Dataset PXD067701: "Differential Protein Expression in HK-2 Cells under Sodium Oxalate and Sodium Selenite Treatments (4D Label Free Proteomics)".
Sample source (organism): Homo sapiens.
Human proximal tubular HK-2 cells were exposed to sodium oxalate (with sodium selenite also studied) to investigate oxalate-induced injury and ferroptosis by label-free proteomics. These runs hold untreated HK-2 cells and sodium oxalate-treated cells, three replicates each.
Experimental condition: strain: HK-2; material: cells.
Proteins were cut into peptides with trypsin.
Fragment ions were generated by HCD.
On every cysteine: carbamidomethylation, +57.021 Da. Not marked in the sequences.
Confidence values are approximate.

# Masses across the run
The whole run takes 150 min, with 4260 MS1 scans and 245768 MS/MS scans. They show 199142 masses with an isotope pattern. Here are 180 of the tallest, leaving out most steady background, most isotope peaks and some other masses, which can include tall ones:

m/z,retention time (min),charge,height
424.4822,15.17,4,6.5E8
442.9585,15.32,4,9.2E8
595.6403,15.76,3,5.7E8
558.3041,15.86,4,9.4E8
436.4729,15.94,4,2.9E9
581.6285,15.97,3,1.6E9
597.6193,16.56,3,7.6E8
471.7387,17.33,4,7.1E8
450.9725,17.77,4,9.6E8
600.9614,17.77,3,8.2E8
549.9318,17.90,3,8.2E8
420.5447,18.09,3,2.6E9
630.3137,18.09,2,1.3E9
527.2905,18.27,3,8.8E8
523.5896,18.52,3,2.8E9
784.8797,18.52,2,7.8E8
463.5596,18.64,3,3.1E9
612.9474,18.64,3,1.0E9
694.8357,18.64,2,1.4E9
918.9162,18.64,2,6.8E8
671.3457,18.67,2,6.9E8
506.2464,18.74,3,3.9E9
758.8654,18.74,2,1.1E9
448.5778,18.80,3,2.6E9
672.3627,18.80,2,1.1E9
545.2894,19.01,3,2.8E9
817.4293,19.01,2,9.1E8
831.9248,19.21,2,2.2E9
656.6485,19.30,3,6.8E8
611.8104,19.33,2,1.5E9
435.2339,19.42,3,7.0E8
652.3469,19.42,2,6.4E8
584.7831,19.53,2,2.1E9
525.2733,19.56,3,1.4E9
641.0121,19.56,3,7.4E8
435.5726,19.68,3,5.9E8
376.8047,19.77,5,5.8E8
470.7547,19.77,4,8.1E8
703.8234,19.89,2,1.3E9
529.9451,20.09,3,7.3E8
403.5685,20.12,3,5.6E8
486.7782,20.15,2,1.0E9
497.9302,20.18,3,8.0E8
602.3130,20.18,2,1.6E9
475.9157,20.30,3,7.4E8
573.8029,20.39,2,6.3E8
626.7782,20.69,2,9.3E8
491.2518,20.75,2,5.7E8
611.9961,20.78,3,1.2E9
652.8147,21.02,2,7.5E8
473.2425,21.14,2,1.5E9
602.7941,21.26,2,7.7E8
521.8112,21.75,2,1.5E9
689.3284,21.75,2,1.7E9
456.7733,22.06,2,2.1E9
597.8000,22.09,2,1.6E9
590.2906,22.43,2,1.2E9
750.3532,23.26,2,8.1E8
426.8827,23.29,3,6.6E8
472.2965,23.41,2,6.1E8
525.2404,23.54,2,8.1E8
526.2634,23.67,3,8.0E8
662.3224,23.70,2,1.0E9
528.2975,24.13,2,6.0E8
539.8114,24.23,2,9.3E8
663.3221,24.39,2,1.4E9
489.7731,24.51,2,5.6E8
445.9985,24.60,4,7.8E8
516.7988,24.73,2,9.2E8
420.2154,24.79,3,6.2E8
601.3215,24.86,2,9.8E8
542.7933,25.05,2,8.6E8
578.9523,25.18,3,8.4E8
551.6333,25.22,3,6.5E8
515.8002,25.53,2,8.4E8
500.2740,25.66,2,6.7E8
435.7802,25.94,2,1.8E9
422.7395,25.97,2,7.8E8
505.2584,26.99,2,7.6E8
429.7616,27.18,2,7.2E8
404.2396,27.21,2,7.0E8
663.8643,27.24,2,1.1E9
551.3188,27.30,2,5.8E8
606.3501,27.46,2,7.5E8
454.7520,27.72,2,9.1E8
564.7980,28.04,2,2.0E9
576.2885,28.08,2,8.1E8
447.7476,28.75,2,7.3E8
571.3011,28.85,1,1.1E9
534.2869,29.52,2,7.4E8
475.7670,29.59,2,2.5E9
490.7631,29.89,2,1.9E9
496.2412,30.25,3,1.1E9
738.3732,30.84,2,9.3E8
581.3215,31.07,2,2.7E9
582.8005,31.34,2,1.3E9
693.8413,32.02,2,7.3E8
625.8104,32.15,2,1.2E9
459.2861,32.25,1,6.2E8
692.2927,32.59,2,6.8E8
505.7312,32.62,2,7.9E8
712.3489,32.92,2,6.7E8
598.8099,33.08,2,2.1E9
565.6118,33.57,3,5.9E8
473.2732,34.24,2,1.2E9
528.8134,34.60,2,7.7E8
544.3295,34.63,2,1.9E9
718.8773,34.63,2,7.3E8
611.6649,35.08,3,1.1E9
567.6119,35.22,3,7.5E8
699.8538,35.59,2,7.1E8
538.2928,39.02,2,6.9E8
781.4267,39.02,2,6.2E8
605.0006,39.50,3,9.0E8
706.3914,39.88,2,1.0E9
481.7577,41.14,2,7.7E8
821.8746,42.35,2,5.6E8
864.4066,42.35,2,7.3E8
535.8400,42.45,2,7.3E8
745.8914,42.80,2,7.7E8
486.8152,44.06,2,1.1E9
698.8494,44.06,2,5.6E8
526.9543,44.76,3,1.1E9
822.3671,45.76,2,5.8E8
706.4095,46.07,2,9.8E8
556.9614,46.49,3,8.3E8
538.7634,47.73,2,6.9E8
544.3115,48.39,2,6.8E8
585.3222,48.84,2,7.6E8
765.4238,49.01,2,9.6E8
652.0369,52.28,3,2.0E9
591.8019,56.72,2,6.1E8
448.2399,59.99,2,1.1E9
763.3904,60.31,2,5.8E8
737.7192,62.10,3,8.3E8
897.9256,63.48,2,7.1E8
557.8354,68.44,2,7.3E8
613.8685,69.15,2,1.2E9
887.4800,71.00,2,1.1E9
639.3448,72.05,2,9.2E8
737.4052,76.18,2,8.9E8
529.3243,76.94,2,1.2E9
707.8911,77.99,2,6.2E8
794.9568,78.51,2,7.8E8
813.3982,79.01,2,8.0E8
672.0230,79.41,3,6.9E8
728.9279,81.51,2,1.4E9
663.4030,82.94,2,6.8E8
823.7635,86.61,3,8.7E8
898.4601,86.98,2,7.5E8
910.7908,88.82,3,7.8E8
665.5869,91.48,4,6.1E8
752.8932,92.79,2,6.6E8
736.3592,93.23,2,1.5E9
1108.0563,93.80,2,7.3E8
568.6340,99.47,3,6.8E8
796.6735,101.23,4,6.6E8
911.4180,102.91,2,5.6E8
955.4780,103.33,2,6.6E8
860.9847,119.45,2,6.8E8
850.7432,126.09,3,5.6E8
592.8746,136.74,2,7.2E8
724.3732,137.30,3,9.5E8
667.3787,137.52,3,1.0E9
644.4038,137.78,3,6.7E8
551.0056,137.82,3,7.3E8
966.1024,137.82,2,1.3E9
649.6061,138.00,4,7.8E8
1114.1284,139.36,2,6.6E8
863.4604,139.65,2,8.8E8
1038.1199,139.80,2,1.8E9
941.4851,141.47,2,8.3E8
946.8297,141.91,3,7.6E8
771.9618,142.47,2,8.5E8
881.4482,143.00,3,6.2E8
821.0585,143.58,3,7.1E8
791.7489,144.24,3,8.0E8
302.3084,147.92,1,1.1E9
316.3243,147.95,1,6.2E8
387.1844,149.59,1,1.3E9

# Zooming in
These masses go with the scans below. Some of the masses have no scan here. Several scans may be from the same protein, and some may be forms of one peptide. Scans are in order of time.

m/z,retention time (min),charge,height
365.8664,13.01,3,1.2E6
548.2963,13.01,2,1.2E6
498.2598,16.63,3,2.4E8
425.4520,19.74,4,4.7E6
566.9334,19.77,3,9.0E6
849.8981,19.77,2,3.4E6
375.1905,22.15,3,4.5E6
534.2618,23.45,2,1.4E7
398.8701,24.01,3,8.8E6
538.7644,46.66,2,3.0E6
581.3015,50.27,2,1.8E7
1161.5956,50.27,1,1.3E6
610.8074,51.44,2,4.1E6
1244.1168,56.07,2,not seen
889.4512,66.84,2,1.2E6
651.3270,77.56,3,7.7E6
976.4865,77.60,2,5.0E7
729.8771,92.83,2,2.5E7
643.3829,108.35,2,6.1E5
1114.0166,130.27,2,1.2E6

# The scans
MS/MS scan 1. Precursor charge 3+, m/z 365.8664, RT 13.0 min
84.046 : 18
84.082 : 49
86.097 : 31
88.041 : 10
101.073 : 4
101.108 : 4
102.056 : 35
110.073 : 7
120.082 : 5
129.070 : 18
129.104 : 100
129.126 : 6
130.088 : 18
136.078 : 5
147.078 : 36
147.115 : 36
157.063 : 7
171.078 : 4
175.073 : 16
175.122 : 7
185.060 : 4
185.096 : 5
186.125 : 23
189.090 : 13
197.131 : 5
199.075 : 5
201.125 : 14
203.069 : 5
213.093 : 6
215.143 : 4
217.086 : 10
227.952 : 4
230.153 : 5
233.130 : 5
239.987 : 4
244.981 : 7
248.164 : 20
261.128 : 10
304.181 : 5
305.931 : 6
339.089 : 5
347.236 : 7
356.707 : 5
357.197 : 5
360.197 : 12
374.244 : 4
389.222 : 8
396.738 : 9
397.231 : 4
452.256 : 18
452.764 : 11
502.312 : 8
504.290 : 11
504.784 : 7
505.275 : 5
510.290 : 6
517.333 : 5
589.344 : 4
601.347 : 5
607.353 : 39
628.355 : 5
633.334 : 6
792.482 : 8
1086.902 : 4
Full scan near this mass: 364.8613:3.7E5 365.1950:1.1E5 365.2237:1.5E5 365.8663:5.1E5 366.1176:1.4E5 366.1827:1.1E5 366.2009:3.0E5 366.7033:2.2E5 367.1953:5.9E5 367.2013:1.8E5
Fragment ions: immonium E-H2O = 84.046, immonium K-NH3 = 84.082, immonium K = 101.108, immonium E = 102.056, y1-H2O = 129.104, y1-NH3 = 130.088, immonium Y = 136.078, a2 = 147.078, y1 = 147.115, b2-H2O = 157.063, b2 = 175.073, y2-H2O = 230.153, y2 = 248.164, y5^2+ = 304.181, y3 = 347.236, int(PYV) = 360.197, int(KPY) = 389.222, y7^2+ = 396.738, y8-H2O^2+ = 452.256, y9^2+ = 504.784, y4 = 510.290, y5-H2O = 589.344, y5 = 607.353, y7 = 792.482
Suggested sequence: SSEGKPYVTK
Probability: 0.99

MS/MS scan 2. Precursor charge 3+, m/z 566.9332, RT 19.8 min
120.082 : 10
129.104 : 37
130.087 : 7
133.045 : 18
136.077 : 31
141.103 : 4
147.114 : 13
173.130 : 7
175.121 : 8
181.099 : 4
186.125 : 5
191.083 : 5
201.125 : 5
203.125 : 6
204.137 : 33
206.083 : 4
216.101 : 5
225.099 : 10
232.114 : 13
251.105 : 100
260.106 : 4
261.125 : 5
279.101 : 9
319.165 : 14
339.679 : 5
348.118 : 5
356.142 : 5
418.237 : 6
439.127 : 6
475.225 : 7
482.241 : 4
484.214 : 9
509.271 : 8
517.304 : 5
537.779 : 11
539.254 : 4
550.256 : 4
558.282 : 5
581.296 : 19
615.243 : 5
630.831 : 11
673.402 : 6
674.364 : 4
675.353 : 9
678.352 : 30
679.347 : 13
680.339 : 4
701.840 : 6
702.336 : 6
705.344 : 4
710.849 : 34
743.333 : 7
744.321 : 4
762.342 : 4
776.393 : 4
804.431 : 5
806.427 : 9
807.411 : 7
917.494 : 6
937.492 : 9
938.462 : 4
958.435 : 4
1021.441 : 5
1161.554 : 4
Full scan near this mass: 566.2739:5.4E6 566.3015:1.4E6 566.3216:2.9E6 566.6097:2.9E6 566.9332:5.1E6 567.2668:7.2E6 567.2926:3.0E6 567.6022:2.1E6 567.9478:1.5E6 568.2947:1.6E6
Fragment ions: y1-H2O = 129.104, y1-NH3 = 130.087, immonium C(cam) = 133.045, immonium Y = 136.077, y1 = 147.114, y2-H2O = 186.125, y2 = 204.137, int(SH) = 225.099, a2 = 251.105, int(PY) = 261.125, b2 = 279.101, y3 = 319.165, y6^2+ = 339.679, int(SHM) = 356.142, y4 = 418.237, b3 = 439.127, int(PYVD) = 475.225, y9^2+ = 537.779, y5 = 581.296, y11^2+ = 630.831, y6 = 678.352, y12-H2O^2+ = 701.840, y12-NH3^2+ = 702.336, y12^2+ = 710.849, y8 = 937.492, b8 = 1021.441
Suggested sequence: DYCVSHMKPYVDGK
Probability: 0.99

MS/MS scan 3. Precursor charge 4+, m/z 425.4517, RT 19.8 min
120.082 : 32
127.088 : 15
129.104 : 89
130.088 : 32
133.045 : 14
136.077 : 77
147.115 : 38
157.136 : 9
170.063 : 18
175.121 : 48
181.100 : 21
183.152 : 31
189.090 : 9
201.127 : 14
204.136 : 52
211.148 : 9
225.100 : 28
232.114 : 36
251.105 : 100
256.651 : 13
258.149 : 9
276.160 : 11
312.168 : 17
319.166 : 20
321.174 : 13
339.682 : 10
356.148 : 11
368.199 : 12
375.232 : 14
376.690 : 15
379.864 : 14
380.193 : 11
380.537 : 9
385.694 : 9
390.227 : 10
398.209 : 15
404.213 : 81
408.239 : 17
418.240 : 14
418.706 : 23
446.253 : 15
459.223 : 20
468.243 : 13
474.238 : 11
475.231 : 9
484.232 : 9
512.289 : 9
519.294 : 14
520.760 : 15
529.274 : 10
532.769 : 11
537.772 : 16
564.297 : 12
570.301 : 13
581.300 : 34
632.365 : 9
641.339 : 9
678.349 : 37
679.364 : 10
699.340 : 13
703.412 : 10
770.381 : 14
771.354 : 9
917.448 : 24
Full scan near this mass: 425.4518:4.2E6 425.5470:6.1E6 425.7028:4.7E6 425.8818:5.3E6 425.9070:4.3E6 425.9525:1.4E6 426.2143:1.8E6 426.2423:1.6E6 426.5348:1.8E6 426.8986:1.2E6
The same neutral mass as scan 2, at another charge and at about the same time. The peaks in common include that scan's y1, y2, y3, y4, y5, y6, y6^2+ and y9^2+.
Fragment ions: y1-H2O = 129.104, y1-NH3 = 130.088, immonium C(cam) = 133.045, immonium Y = 136.077, y1 = 147.115, y2 = 204.136, a2 = 251.105, y3 = 319.166, y6^2+ = 339.682, y4 = 418.240, y12^3+ = 474.238, y9-NH3^2+ = 529.274, y9^2+ = 537.772, y5 = 581.300, y6 = 678.349
Suggested sequence: DYCVSHMKPYVDGK
Probability: 0.99

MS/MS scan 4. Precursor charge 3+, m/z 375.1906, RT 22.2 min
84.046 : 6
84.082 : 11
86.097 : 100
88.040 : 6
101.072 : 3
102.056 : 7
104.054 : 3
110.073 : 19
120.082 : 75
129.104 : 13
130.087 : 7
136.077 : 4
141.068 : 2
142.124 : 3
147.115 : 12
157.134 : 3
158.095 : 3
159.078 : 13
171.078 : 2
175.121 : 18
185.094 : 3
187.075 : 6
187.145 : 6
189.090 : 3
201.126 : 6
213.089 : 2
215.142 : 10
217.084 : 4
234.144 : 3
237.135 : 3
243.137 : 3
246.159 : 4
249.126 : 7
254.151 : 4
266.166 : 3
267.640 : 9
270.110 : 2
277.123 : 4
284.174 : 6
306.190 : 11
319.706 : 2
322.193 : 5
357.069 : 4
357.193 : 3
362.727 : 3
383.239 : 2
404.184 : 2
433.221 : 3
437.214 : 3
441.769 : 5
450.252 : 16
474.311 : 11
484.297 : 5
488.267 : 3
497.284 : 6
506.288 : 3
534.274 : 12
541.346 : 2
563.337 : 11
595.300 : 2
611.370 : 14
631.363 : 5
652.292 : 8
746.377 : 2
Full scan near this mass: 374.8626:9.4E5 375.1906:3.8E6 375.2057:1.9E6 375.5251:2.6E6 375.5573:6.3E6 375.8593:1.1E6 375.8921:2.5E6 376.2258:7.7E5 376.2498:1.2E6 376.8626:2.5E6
Fragment ions: immonium E-H2O = 84.046, immonium K-NH3 = 84.082, immonium D = 88.040, immonium E = 102.056, immonium H = 110.073, immonium F = 120.082, y1-H2O = 129.104, y1-NH3 = 130.087, y1 = 147.115, a2 = 249.126, y2-H2O = 266.166, b2 = 277.123, y2 = 284.174, y3 = 383.239, y4 = 484.297, y5 = 631.363, y6 = 746.377
Suggested sequence: FETDFTVHK
Probability: 0.98

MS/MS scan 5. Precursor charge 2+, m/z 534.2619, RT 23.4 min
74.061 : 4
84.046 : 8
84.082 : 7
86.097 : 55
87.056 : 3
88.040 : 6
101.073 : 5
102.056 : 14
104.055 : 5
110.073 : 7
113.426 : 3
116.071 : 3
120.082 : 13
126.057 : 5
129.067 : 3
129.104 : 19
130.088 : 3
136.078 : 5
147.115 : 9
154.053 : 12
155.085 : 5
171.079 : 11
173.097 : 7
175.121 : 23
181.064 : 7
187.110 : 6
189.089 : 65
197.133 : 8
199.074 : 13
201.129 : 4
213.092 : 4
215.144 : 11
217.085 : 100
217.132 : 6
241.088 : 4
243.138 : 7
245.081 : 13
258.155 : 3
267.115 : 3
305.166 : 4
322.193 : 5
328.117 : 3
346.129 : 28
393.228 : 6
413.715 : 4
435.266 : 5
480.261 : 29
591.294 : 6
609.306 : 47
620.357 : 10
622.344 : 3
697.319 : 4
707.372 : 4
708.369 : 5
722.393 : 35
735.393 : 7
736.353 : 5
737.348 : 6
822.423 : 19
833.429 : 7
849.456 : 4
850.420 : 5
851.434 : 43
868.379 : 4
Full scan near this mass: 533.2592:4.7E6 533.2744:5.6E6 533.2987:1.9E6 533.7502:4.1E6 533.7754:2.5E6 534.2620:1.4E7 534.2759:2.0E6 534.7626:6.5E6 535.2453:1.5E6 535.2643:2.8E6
Fragment ions: immonium E-H2O = 84.046, immonium L/I = 86.097, immonium E = 102.056, immonium F = 120.082, y1 = 175.121, a2 = 189.089, b2-H2O = 199.074, int(EI-CO) = 215.144, b2 = 217.085, int(EI) = 243.138, y2-NH3 = 305.166, y2 = 322.193, b3-H2O = 328.117, b3 = 346.129, y3 = 393.228, y4 = 480.261, y5-H2O = 591.294, y5 = 609.306, y6 = 722.393, y7-H2O = 833.429, y7 = 851.434
Suggested sequence: SEEIESAFR
Probability: 0.99

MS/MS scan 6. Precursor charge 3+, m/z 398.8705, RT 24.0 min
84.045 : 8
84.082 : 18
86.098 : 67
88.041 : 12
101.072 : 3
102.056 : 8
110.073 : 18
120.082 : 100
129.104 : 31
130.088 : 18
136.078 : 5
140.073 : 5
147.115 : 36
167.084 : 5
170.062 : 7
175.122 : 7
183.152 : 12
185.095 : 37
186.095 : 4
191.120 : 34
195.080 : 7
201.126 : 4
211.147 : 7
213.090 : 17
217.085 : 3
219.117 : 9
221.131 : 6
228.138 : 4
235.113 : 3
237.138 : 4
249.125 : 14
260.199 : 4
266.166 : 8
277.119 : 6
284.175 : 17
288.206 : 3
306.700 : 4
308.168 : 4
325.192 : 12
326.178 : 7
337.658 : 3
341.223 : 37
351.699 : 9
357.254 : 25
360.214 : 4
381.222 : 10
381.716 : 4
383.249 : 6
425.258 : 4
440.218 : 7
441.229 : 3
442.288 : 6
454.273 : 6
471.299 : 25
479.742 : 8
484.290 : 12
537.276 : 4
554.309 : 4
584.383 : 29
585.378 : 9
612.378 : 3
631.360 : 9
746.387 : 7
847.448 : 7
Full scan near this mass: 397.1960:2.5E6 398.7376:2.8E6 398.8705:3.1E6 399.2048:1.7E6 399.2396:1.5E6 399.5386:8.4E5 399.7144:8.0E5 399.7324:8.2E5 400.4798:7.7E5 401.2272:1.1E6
Against scan 4, the neutral mass is about 71.04 Da heavier. Shared peaks include that scan's y1, y2, y3, y4, y5 and y6.
Fragment ions: immonium E-H2O = 84.045, immonium K-NH3 = 84.082, immonium D = 88.041, immonium E = 102.056, immonium H = 110.073, immonium F = 120.082, y1-H2O = 129.104, y1-NH3 = 130.088, y1 = 147.115, a2 = 191.120, b2 = 219.117, y2-H2O = 266.166, y2 = 284.175, y3 = 383.249, y8-H2O^2+ = 479.742, y4 = 484.290, y5 = 631.360, y6 = 746.387, y7 = 847.448
Suggested sequence: AFETDFTVHK
Probability: 0.99

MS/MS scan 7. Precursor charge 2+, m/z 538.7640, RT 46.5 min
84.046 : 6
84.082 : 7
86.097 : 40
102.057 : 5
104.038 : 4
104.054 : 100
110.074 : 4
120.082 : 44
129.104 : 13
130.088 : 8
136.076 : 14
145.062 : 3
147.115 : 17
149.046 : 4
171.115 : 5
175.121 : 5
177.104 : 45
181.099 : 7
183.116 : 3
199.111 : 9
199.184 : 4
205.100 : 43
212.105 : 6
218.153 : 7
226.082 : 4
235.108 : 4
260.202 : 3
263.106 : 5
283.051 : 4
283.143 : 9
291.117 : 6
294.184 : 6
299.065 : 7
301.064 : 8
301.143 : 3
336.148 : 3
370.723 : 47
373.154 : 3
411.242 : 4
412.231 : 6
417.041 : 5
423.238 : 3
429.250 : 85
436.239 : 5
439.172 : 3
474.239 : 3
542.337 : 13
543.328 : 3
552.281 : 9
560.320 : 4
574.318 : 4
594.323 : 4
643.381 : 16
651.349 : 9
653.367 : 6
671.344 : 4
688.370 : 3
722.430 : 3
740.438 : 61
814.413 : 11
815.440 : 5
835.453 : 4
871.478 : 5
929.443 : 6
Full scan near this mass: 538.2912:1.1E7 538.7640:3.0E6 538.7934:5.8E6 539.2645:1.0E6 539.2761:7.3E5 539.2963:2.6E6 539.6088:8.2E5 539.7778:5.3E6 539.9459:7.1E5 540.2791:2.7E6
Fragment ions: immonium E-H2O = 84.046, immonium E = 102.057, immonium F = 120.082, immonium Y = 136.076, y1 = 175.121, a2 = 235.108, b2 = 263.106, y3 = 423.238, y4 = 552.281, y5 = 651.349, y6 = 814.413, y7 = 929.443
Suggested sequence: FDYVEFTR
Probability: 0.85

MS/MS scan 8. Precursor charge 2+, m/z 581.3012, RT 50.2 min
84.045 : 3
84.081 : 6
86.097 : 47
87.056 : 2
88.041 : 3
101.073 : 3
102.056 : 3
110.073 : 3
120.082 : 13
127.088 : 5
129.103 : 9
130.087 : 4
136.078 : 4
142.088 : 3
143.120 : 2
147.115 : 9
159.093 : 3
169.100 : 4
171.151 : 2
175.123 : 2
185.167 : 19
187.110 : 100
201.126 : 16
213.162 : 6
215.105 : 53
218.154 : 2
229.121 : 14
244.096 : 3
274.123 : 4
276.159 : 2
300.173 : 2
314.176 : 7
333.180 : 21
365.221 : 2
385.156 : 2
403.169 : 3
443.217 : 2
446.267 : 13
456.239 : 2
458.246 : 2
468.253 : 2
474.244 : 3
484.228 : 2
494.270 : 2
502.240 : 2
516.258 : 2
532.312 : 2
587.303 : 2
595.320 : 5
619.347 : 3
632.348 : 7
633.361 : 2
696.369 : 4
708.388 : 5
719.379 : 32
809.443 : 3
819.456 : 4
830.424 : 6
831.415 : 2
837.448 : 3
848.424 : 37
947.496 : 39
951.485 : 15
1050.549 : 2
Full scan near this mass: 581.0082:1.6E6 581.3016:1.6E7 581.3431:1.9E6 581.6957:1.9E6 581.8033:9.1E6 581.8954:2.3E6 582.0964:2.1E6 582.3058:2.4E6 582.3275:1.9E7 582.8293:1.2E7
Fragment ions: immonium E-H2O = 84.045, immonium K-NH3 = 84.081, immonium L/I = 86.097, a1 = 88.041, immonium E = 102.056, y1-H2O = 129.103, y1-NH3 = 130.087, y1 = 147.115, immonium W = 159.093, a2 = 187.110, int(VE-CO) = 201.126, b2 = 215.105, int(VE) = 229.121, int(SW) = 274.123, y2 = 276.159, int(WI) = 300.173, b3 = 314.176, y3 = 333.180, int(ESW-H2O) = 385.156, int(ESW) = 403.169, b4 = 443.217, y4 = 446.267, y5 = 632.348, y6 = 719.379, y7 = 848.424, y8 = 947.496
Suggested sequence: DVVESWIGEK
Probability: 0.99

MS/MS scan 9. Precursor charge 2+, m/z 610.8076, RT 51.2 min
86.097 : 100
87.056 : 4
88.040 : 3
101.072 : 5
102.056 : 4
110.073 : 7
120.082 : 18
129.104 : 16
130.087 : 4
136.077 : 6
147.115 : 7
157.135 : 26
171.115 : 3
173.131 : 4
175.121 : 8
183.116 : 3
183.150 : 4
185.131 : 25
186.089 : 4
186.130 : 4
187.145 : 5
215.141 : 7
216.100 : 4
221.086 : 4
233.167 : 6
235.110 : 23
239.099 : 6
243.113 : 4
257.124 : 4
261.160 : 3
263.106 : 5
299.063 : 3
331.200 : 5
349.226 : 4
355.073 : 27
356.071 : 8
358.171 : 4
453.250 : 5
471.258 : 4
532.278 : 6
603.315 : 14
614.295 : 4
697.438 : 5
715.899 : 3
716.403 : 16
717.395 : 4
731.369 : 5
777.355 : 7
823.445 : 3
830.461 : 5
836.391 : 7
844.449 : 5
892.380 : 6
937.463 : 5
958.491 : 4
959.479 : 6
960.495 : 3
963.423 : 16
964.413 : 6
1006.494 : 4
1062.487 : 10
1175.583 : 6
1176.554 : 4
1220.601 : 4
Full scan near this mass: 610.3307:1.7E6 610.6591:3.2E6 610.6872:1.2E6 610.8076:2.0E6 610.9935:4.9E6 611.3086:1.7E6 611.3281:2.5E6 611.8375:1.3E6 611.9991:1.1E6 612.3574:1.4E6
Fragment ions: immonium L/I = 86.097, immonium N = 87.056, a1 = 88.040, immonium Q = 101.072, immonium E = 102.056, immonium F = 120.082, y1 = 175.121, a2 = 235.110, b2 = 263.106, y4 = 532.278, y5 = 603.315, y6 = 716.403, y7 = 844.449, y8 = 958.491, precursor = 1220.601
Suggested sequence: DFNQLAELDR
Probability: 0.90

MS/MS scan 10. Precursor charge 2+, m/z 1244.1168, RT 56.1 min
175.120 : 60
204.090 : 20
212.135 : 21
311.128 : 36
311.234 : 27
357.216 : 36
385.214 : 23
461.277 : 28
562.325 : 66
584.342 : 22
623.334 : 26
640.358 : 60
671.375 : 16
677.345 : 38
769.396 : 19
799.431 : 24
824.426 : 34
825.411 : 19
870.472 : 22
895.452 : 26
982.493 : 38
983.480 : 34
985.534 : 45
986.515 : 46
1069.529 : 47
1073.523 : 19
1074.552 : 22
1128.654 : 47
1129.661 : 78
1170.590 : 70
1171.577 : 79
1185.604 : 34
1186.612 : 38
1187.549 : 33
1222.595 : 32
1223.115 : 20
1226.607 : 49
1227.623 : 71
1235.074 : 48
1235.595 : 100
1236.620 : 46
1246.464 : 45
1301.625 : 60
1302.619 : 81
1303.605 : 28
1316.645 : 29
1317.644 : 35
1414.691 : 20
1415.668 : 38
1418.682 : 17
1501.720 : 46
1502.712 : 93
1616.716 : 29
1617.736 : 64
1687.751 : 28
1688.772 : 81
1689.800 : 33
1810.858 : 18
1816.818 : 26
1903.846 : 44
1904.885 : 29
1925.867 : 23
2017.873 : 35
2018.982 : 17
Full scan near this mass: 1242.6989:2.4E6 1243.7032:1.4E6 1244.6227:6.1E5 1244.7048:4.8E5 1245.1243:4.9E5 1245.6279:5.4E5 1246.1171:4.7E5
Fragment ions: nothing assigned
Suggested sequence: no confident match

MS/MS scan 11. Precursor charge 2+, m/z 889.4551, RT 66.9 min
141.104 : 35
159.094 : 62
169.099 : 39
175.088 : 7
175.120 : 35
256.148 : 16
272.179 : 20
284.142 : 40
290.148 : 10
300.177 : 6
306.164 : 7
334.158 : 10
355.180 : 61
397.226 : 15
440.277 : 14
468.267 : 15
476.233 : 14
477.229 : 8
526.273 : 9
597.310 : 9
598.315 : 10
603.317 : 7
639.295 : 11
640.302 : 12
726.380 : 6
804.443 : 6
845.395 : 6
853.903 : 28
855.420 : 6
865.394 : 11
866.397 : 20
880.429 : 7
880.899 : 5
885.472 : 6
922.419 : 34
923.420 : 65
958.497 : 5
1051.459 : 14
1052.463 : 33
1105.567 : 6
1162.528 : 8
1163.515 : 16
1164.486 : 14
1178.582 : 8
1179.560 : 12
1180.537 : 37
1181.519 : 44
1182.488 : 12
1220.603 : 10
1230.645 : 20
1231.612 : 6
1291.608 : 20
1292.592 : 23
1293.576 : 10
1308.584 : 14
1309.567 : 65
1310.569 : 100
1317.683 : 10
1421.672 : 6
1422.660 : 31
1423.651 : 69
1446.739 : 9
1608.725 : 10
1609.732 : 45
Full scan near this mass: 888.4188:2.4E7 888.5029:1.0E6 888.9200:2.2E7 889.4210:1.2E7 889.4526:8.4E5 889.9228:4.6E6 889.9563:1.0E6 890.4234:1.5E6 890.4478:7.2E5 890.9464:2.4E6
Against scan 9, this peptide measures about 557.30 Da heavier. Recurring here: scan 9's y1, y5 and y8.
Fragment ions: y1 = 175.120, y2 = 290.148, y5 = 603.317, precursor-H2O^2+ = 880.429, y8 = 958.497, y9 = 1105.567, y10 = 1220.603, y11 = 1291.608
Suggested sequence: LSSAQADFNQLAELDR
Probability: 0.70

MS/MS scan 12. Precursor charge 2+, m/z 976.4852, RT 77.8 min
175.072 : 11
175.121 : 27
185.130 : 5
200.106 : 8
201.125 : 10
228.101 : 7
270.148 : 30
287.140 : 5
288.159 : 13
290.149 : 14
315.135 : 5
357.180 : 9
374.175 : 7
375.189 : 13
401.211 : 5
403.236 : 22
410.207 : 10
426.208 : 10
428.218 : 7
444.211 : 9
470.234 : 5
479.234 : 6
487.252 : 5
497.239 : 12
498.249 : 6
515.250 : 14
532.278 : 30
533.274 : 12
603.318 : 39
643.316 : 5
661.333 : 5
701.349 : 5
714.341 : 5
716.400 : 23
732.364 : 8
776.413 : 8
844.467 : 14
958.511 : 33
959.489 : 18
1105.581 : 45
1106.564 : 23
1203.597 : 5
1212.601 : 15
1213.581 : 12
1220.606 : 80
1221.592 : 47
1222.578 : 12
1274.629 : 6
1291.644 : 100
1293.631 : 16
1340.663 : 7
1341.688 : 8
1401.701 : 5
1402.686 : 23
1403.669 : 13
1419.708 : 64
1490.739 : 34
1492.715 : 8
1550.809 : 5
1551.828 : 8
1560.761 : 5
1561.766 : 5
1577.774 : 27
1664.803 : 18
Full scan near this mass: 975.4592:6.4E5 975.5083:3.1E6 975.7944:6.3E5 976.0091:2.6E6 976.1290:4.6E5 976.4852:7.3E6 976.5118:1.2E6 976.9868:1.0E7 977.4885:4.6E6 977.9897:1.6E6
Against scan 9, the neutral mass is about 731.36 Da heavier. The peaks in common include that scan's y1, y4, y5, y6, y7 and y8.
Fragment ions: b2 = 175.072, y1 = 175.121, int(LA) = 185.130, int(AQ) = 200.106, int(SL) = 201.125, b3-H2O = 270.148, int(SAQ) = 287.140, b3 = 288.159, y2 = 290.149, int(QAD) = 315.135, b4-H2O = 357.180, int(SSAQ) = 374.175, b4 = 375.189, y3 = 403.236, b5-H2O = 444.211, b6-H2O = 515.250, y4 = 532.278, y5 = 603.318, b7-H2O = 643.316, b7 = 661.333, y12-H2O^2+ = 701.349, b8-H2O = 714.341, y6 = 716.400, b8 = 732.364, y7 = 844.467, y8 = 958.511, y9 = 1105.581, y10-NH3 = 1203.597, y10 = 1220.606, y11-NH3 = 1274.629, y11 = 1291.644, y12-H2O = 1401.701, b14-H2O = 1402.686, b14-NH3 = 1403.669, y12 = 1419.708, y13 = 1490.739, y14-NH3 = 1560.761, y14-NH3 M+1 = 1561.766, y14 = 1577.774, y15 = 1664.803
Suggested sequence: SSLSSAQADFNQLAELDR
Probability: 0.99

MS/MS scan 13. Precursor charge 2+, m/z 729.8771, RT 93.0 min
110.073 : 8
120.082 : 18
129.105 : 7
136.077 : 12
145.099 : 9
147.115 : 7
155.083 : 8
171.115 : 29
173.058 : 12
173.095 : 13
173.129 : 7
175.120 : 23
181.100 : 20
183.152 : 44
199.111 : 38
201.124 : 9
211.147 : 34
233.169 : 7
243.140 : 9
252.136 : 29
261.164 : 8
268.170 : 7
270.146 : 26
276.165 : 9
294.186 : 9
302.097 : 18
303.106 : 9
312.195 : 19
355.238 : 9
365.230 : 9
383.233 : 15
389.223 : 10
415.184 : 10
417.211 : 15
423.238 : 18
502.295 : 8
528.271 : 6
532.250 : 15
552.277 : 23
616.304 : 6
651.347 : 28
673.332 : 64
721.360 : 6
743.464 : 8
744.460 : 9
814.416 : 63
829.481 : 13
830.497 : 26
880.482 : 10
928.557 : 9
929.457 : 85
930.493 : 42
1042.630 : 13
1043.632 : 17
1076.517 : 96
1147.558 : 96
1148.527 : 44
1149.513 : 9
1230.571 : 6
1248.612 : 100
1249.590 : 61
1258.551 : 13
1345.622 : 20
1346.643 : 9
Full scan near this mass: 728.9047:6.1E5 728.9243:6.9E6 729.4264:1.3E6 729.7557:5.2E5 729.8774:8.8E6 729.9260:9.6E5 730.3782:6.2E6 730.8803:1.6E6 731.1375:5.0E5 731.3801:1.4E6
Relative to scan 7, the neutral mass is about 382.23 Da heavier. The peaks in common include that scan's y1, y3, y4, y5, y6 and y7.
Fragment ions: immonium F = 120.082, immonium Y = 136.077, int(TA-CO) = 145.099, int(TA-H2O) = 155.083, int(PT-CO) = 171.115, int(TA) = 173.095, y1 = 175.120, int(PT-H2O) = 181.100, a2 = 183.152, int(PT) = 199.111, b2 = 211.147, int(PTA-H2O) = 252.136, int(PTA) = 270.146, y2 = 276.165, b3-H2O = 294.186, b3 = 312.195, a4 = 355.238, b4 = 383.233, y3 = 423.238, y4 = 552.277, y5 = 651.347, y11^2+ = 673.332, precursor-NH3^2+ = 721.360, y6 = 814.416, y7 = 929.457, y8 = 1076.517, y9 = 1147.558, y10-H2O = 1230.571, y10 = 1248.612
Suggested sequence: LPTAFDYVEFTR
Probability: 0.99

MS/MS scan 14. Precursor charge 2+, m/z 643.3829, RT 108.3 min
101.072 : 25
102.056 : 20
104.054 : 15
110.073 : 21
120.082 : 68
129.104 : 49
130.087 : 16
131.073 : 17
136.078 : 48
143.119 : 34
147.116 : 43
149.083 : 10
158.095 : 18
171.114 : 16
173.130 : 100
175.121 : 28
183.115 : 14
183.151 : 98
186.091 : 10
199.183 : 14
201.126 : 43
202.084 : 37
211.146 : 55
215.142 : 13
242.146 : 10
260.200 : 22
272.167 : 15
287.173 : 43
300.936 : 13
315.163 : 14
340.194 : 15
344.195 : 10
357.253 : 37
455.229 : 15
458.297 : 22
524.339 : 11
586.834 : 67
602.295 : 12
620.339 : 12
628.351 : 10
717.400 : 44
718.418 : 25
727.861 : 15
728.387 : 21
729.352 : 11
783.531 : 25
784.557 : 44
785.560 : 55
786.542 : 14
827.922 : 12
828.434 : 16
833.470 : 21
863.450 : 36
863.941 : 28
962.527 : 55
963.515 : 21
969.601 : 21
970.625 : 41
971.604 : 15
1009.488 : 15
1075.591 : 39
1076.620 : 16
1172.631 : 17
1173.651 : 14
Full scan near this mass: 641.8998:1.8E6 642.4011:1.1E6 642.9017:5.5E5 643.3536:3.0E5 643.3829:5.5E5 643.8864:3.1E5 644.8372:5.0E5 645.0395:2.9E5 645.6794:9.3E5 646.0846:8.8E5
Fragment ions: immonium E = 102.056, immonium F = 120.082, y1-H2O = 129.104, y1-NH3 = 130.087, a2 = 183.151, b2 = 211.146, y2 = 260.200, y3 = 357.253, y4 = 458.297, y10^2+ = 586.834, b7 = 828.434, y7 = 833.470, y8 = 962.527, y9 = 1075.591
Suggested sequence: IPIEDFITPLK
Probability: 0.99

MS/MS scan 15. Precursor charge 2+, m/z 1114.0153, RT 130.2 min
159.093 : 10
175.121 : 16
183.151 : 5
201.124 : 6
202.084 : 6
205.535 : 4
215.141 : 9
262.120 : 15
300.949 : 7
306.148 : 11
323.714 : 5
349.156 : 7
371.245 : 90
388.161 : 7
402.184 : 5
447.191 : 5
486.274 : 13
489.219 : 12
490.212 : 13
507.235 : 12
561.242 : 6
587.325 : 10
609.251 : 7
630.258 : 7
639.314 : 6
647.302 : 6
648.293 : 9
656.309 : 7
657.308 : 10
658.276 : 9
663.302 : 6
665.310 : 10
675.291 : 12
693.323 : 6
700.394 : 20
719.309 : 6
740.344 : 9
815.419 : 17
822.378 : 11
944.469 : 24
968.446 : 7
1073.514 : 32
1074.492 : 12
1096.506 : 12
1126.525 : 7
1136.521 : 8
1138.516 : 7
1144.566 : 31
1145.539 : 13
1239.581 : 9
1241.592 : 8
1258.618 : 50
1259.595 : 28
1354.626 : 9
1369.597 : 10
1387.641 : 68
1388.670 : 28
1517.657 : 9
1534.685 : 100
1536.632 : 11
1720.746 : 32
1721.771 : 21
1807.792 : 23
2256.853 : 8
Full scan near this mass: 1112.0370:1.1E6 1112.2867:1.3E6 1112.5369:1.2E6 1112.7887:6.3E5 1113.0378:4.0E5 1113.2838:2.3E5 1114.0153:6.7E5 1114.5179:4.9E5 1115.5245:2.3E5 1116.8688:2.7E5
Fragment ions: immonium W = 159.093, y1 = 175.121, int(NS) = 202.084, int(LT) = 215.141, int(FN) = 262.120, b3 = 306.148, y3 = 371.245, int(NSW) = 388.161, b4-H2O = 402.184, y4 = 486.274, b5-H2O = 489.219, y5 = 587.325, b6-H2O = 675.291, y6 = 700.394, y7 = 815.419, y8 = 944.469, y9 = 1073.514, y10-H2O = 1126.525, y10 = 1144.566, y11-NH3 = 1241.592, y11 = 1258.618, y12-H2O = 1369.597, y12 = 1387.641, y13-NH3 = 1517.657, y13 = 1534.685, y15 = 1807.792
Suggested sequence: SAFNSWFENAEEDLTDPVR
Probability: 0.99

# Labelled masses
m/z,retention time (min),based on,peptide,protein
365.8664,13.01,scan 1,SSEGKPYVTK,SPTAN1
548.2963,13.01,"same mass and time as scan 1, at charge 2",SSEGKPYVTK,SPTAN1
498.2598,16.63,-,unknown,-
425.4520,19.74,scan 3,DYCVSHMKPYVDGK,SPTAN1
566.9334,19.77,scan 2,DYCVSHMKPYVDGK,SPTAN1
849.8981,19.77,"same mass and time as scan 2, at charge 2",DYCVSHMKPYVDGK,SPTAN1
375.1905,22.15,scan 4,FETDFTVHK,SPTAN1
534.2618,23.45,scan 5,SEEIESAFR,SPTAN1
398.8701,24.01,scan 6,AFETDFTVHK,SPTAN1
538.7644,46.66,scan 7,FDYVEFTR,SPTAN1
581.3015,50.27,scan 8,DVVESWIGEK,SPTAN1
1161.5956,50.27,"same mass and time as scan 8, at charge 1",DVVESWIGEK,SPTAN1
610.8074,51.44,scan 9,DFNQLAELDR,SPTAN1
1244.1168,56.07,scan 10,unknown,-
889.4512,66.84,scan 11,LSSAQADFNQLAELDR (uncertain),"SPTAN1, if the peptide is right"
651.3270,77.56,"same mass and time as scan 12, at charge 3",SSLSSAQADFNQLAELDR,SPTAN1
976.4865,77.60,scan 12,SSLSSAQADFNQLAELDR,SPTAN1
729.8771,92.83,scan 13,LPTAFDYVEFTR,SPTAN1
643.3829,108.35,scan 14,IPIEDFITPLK,MRPL40
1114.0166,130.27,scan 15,SAFNSWFENAEEDLTDPVR,SPTAN1

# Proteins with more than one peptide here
- Scans 1, 2, 3, 4, 5, 6, 7, 8, 9, 12, 13 and 15: 11 peptides of Spectrin alpha chain, non-erythrocytic 1 (SPTAN1, Q13813). These scans cover residues 1914-1923, 1986-1995, 2101-2119, 2138-2155, 2406-2414, 2417-2426, 2439-2452 and 2456-2467 of its 2472 residues. Scan 11 may belong here too.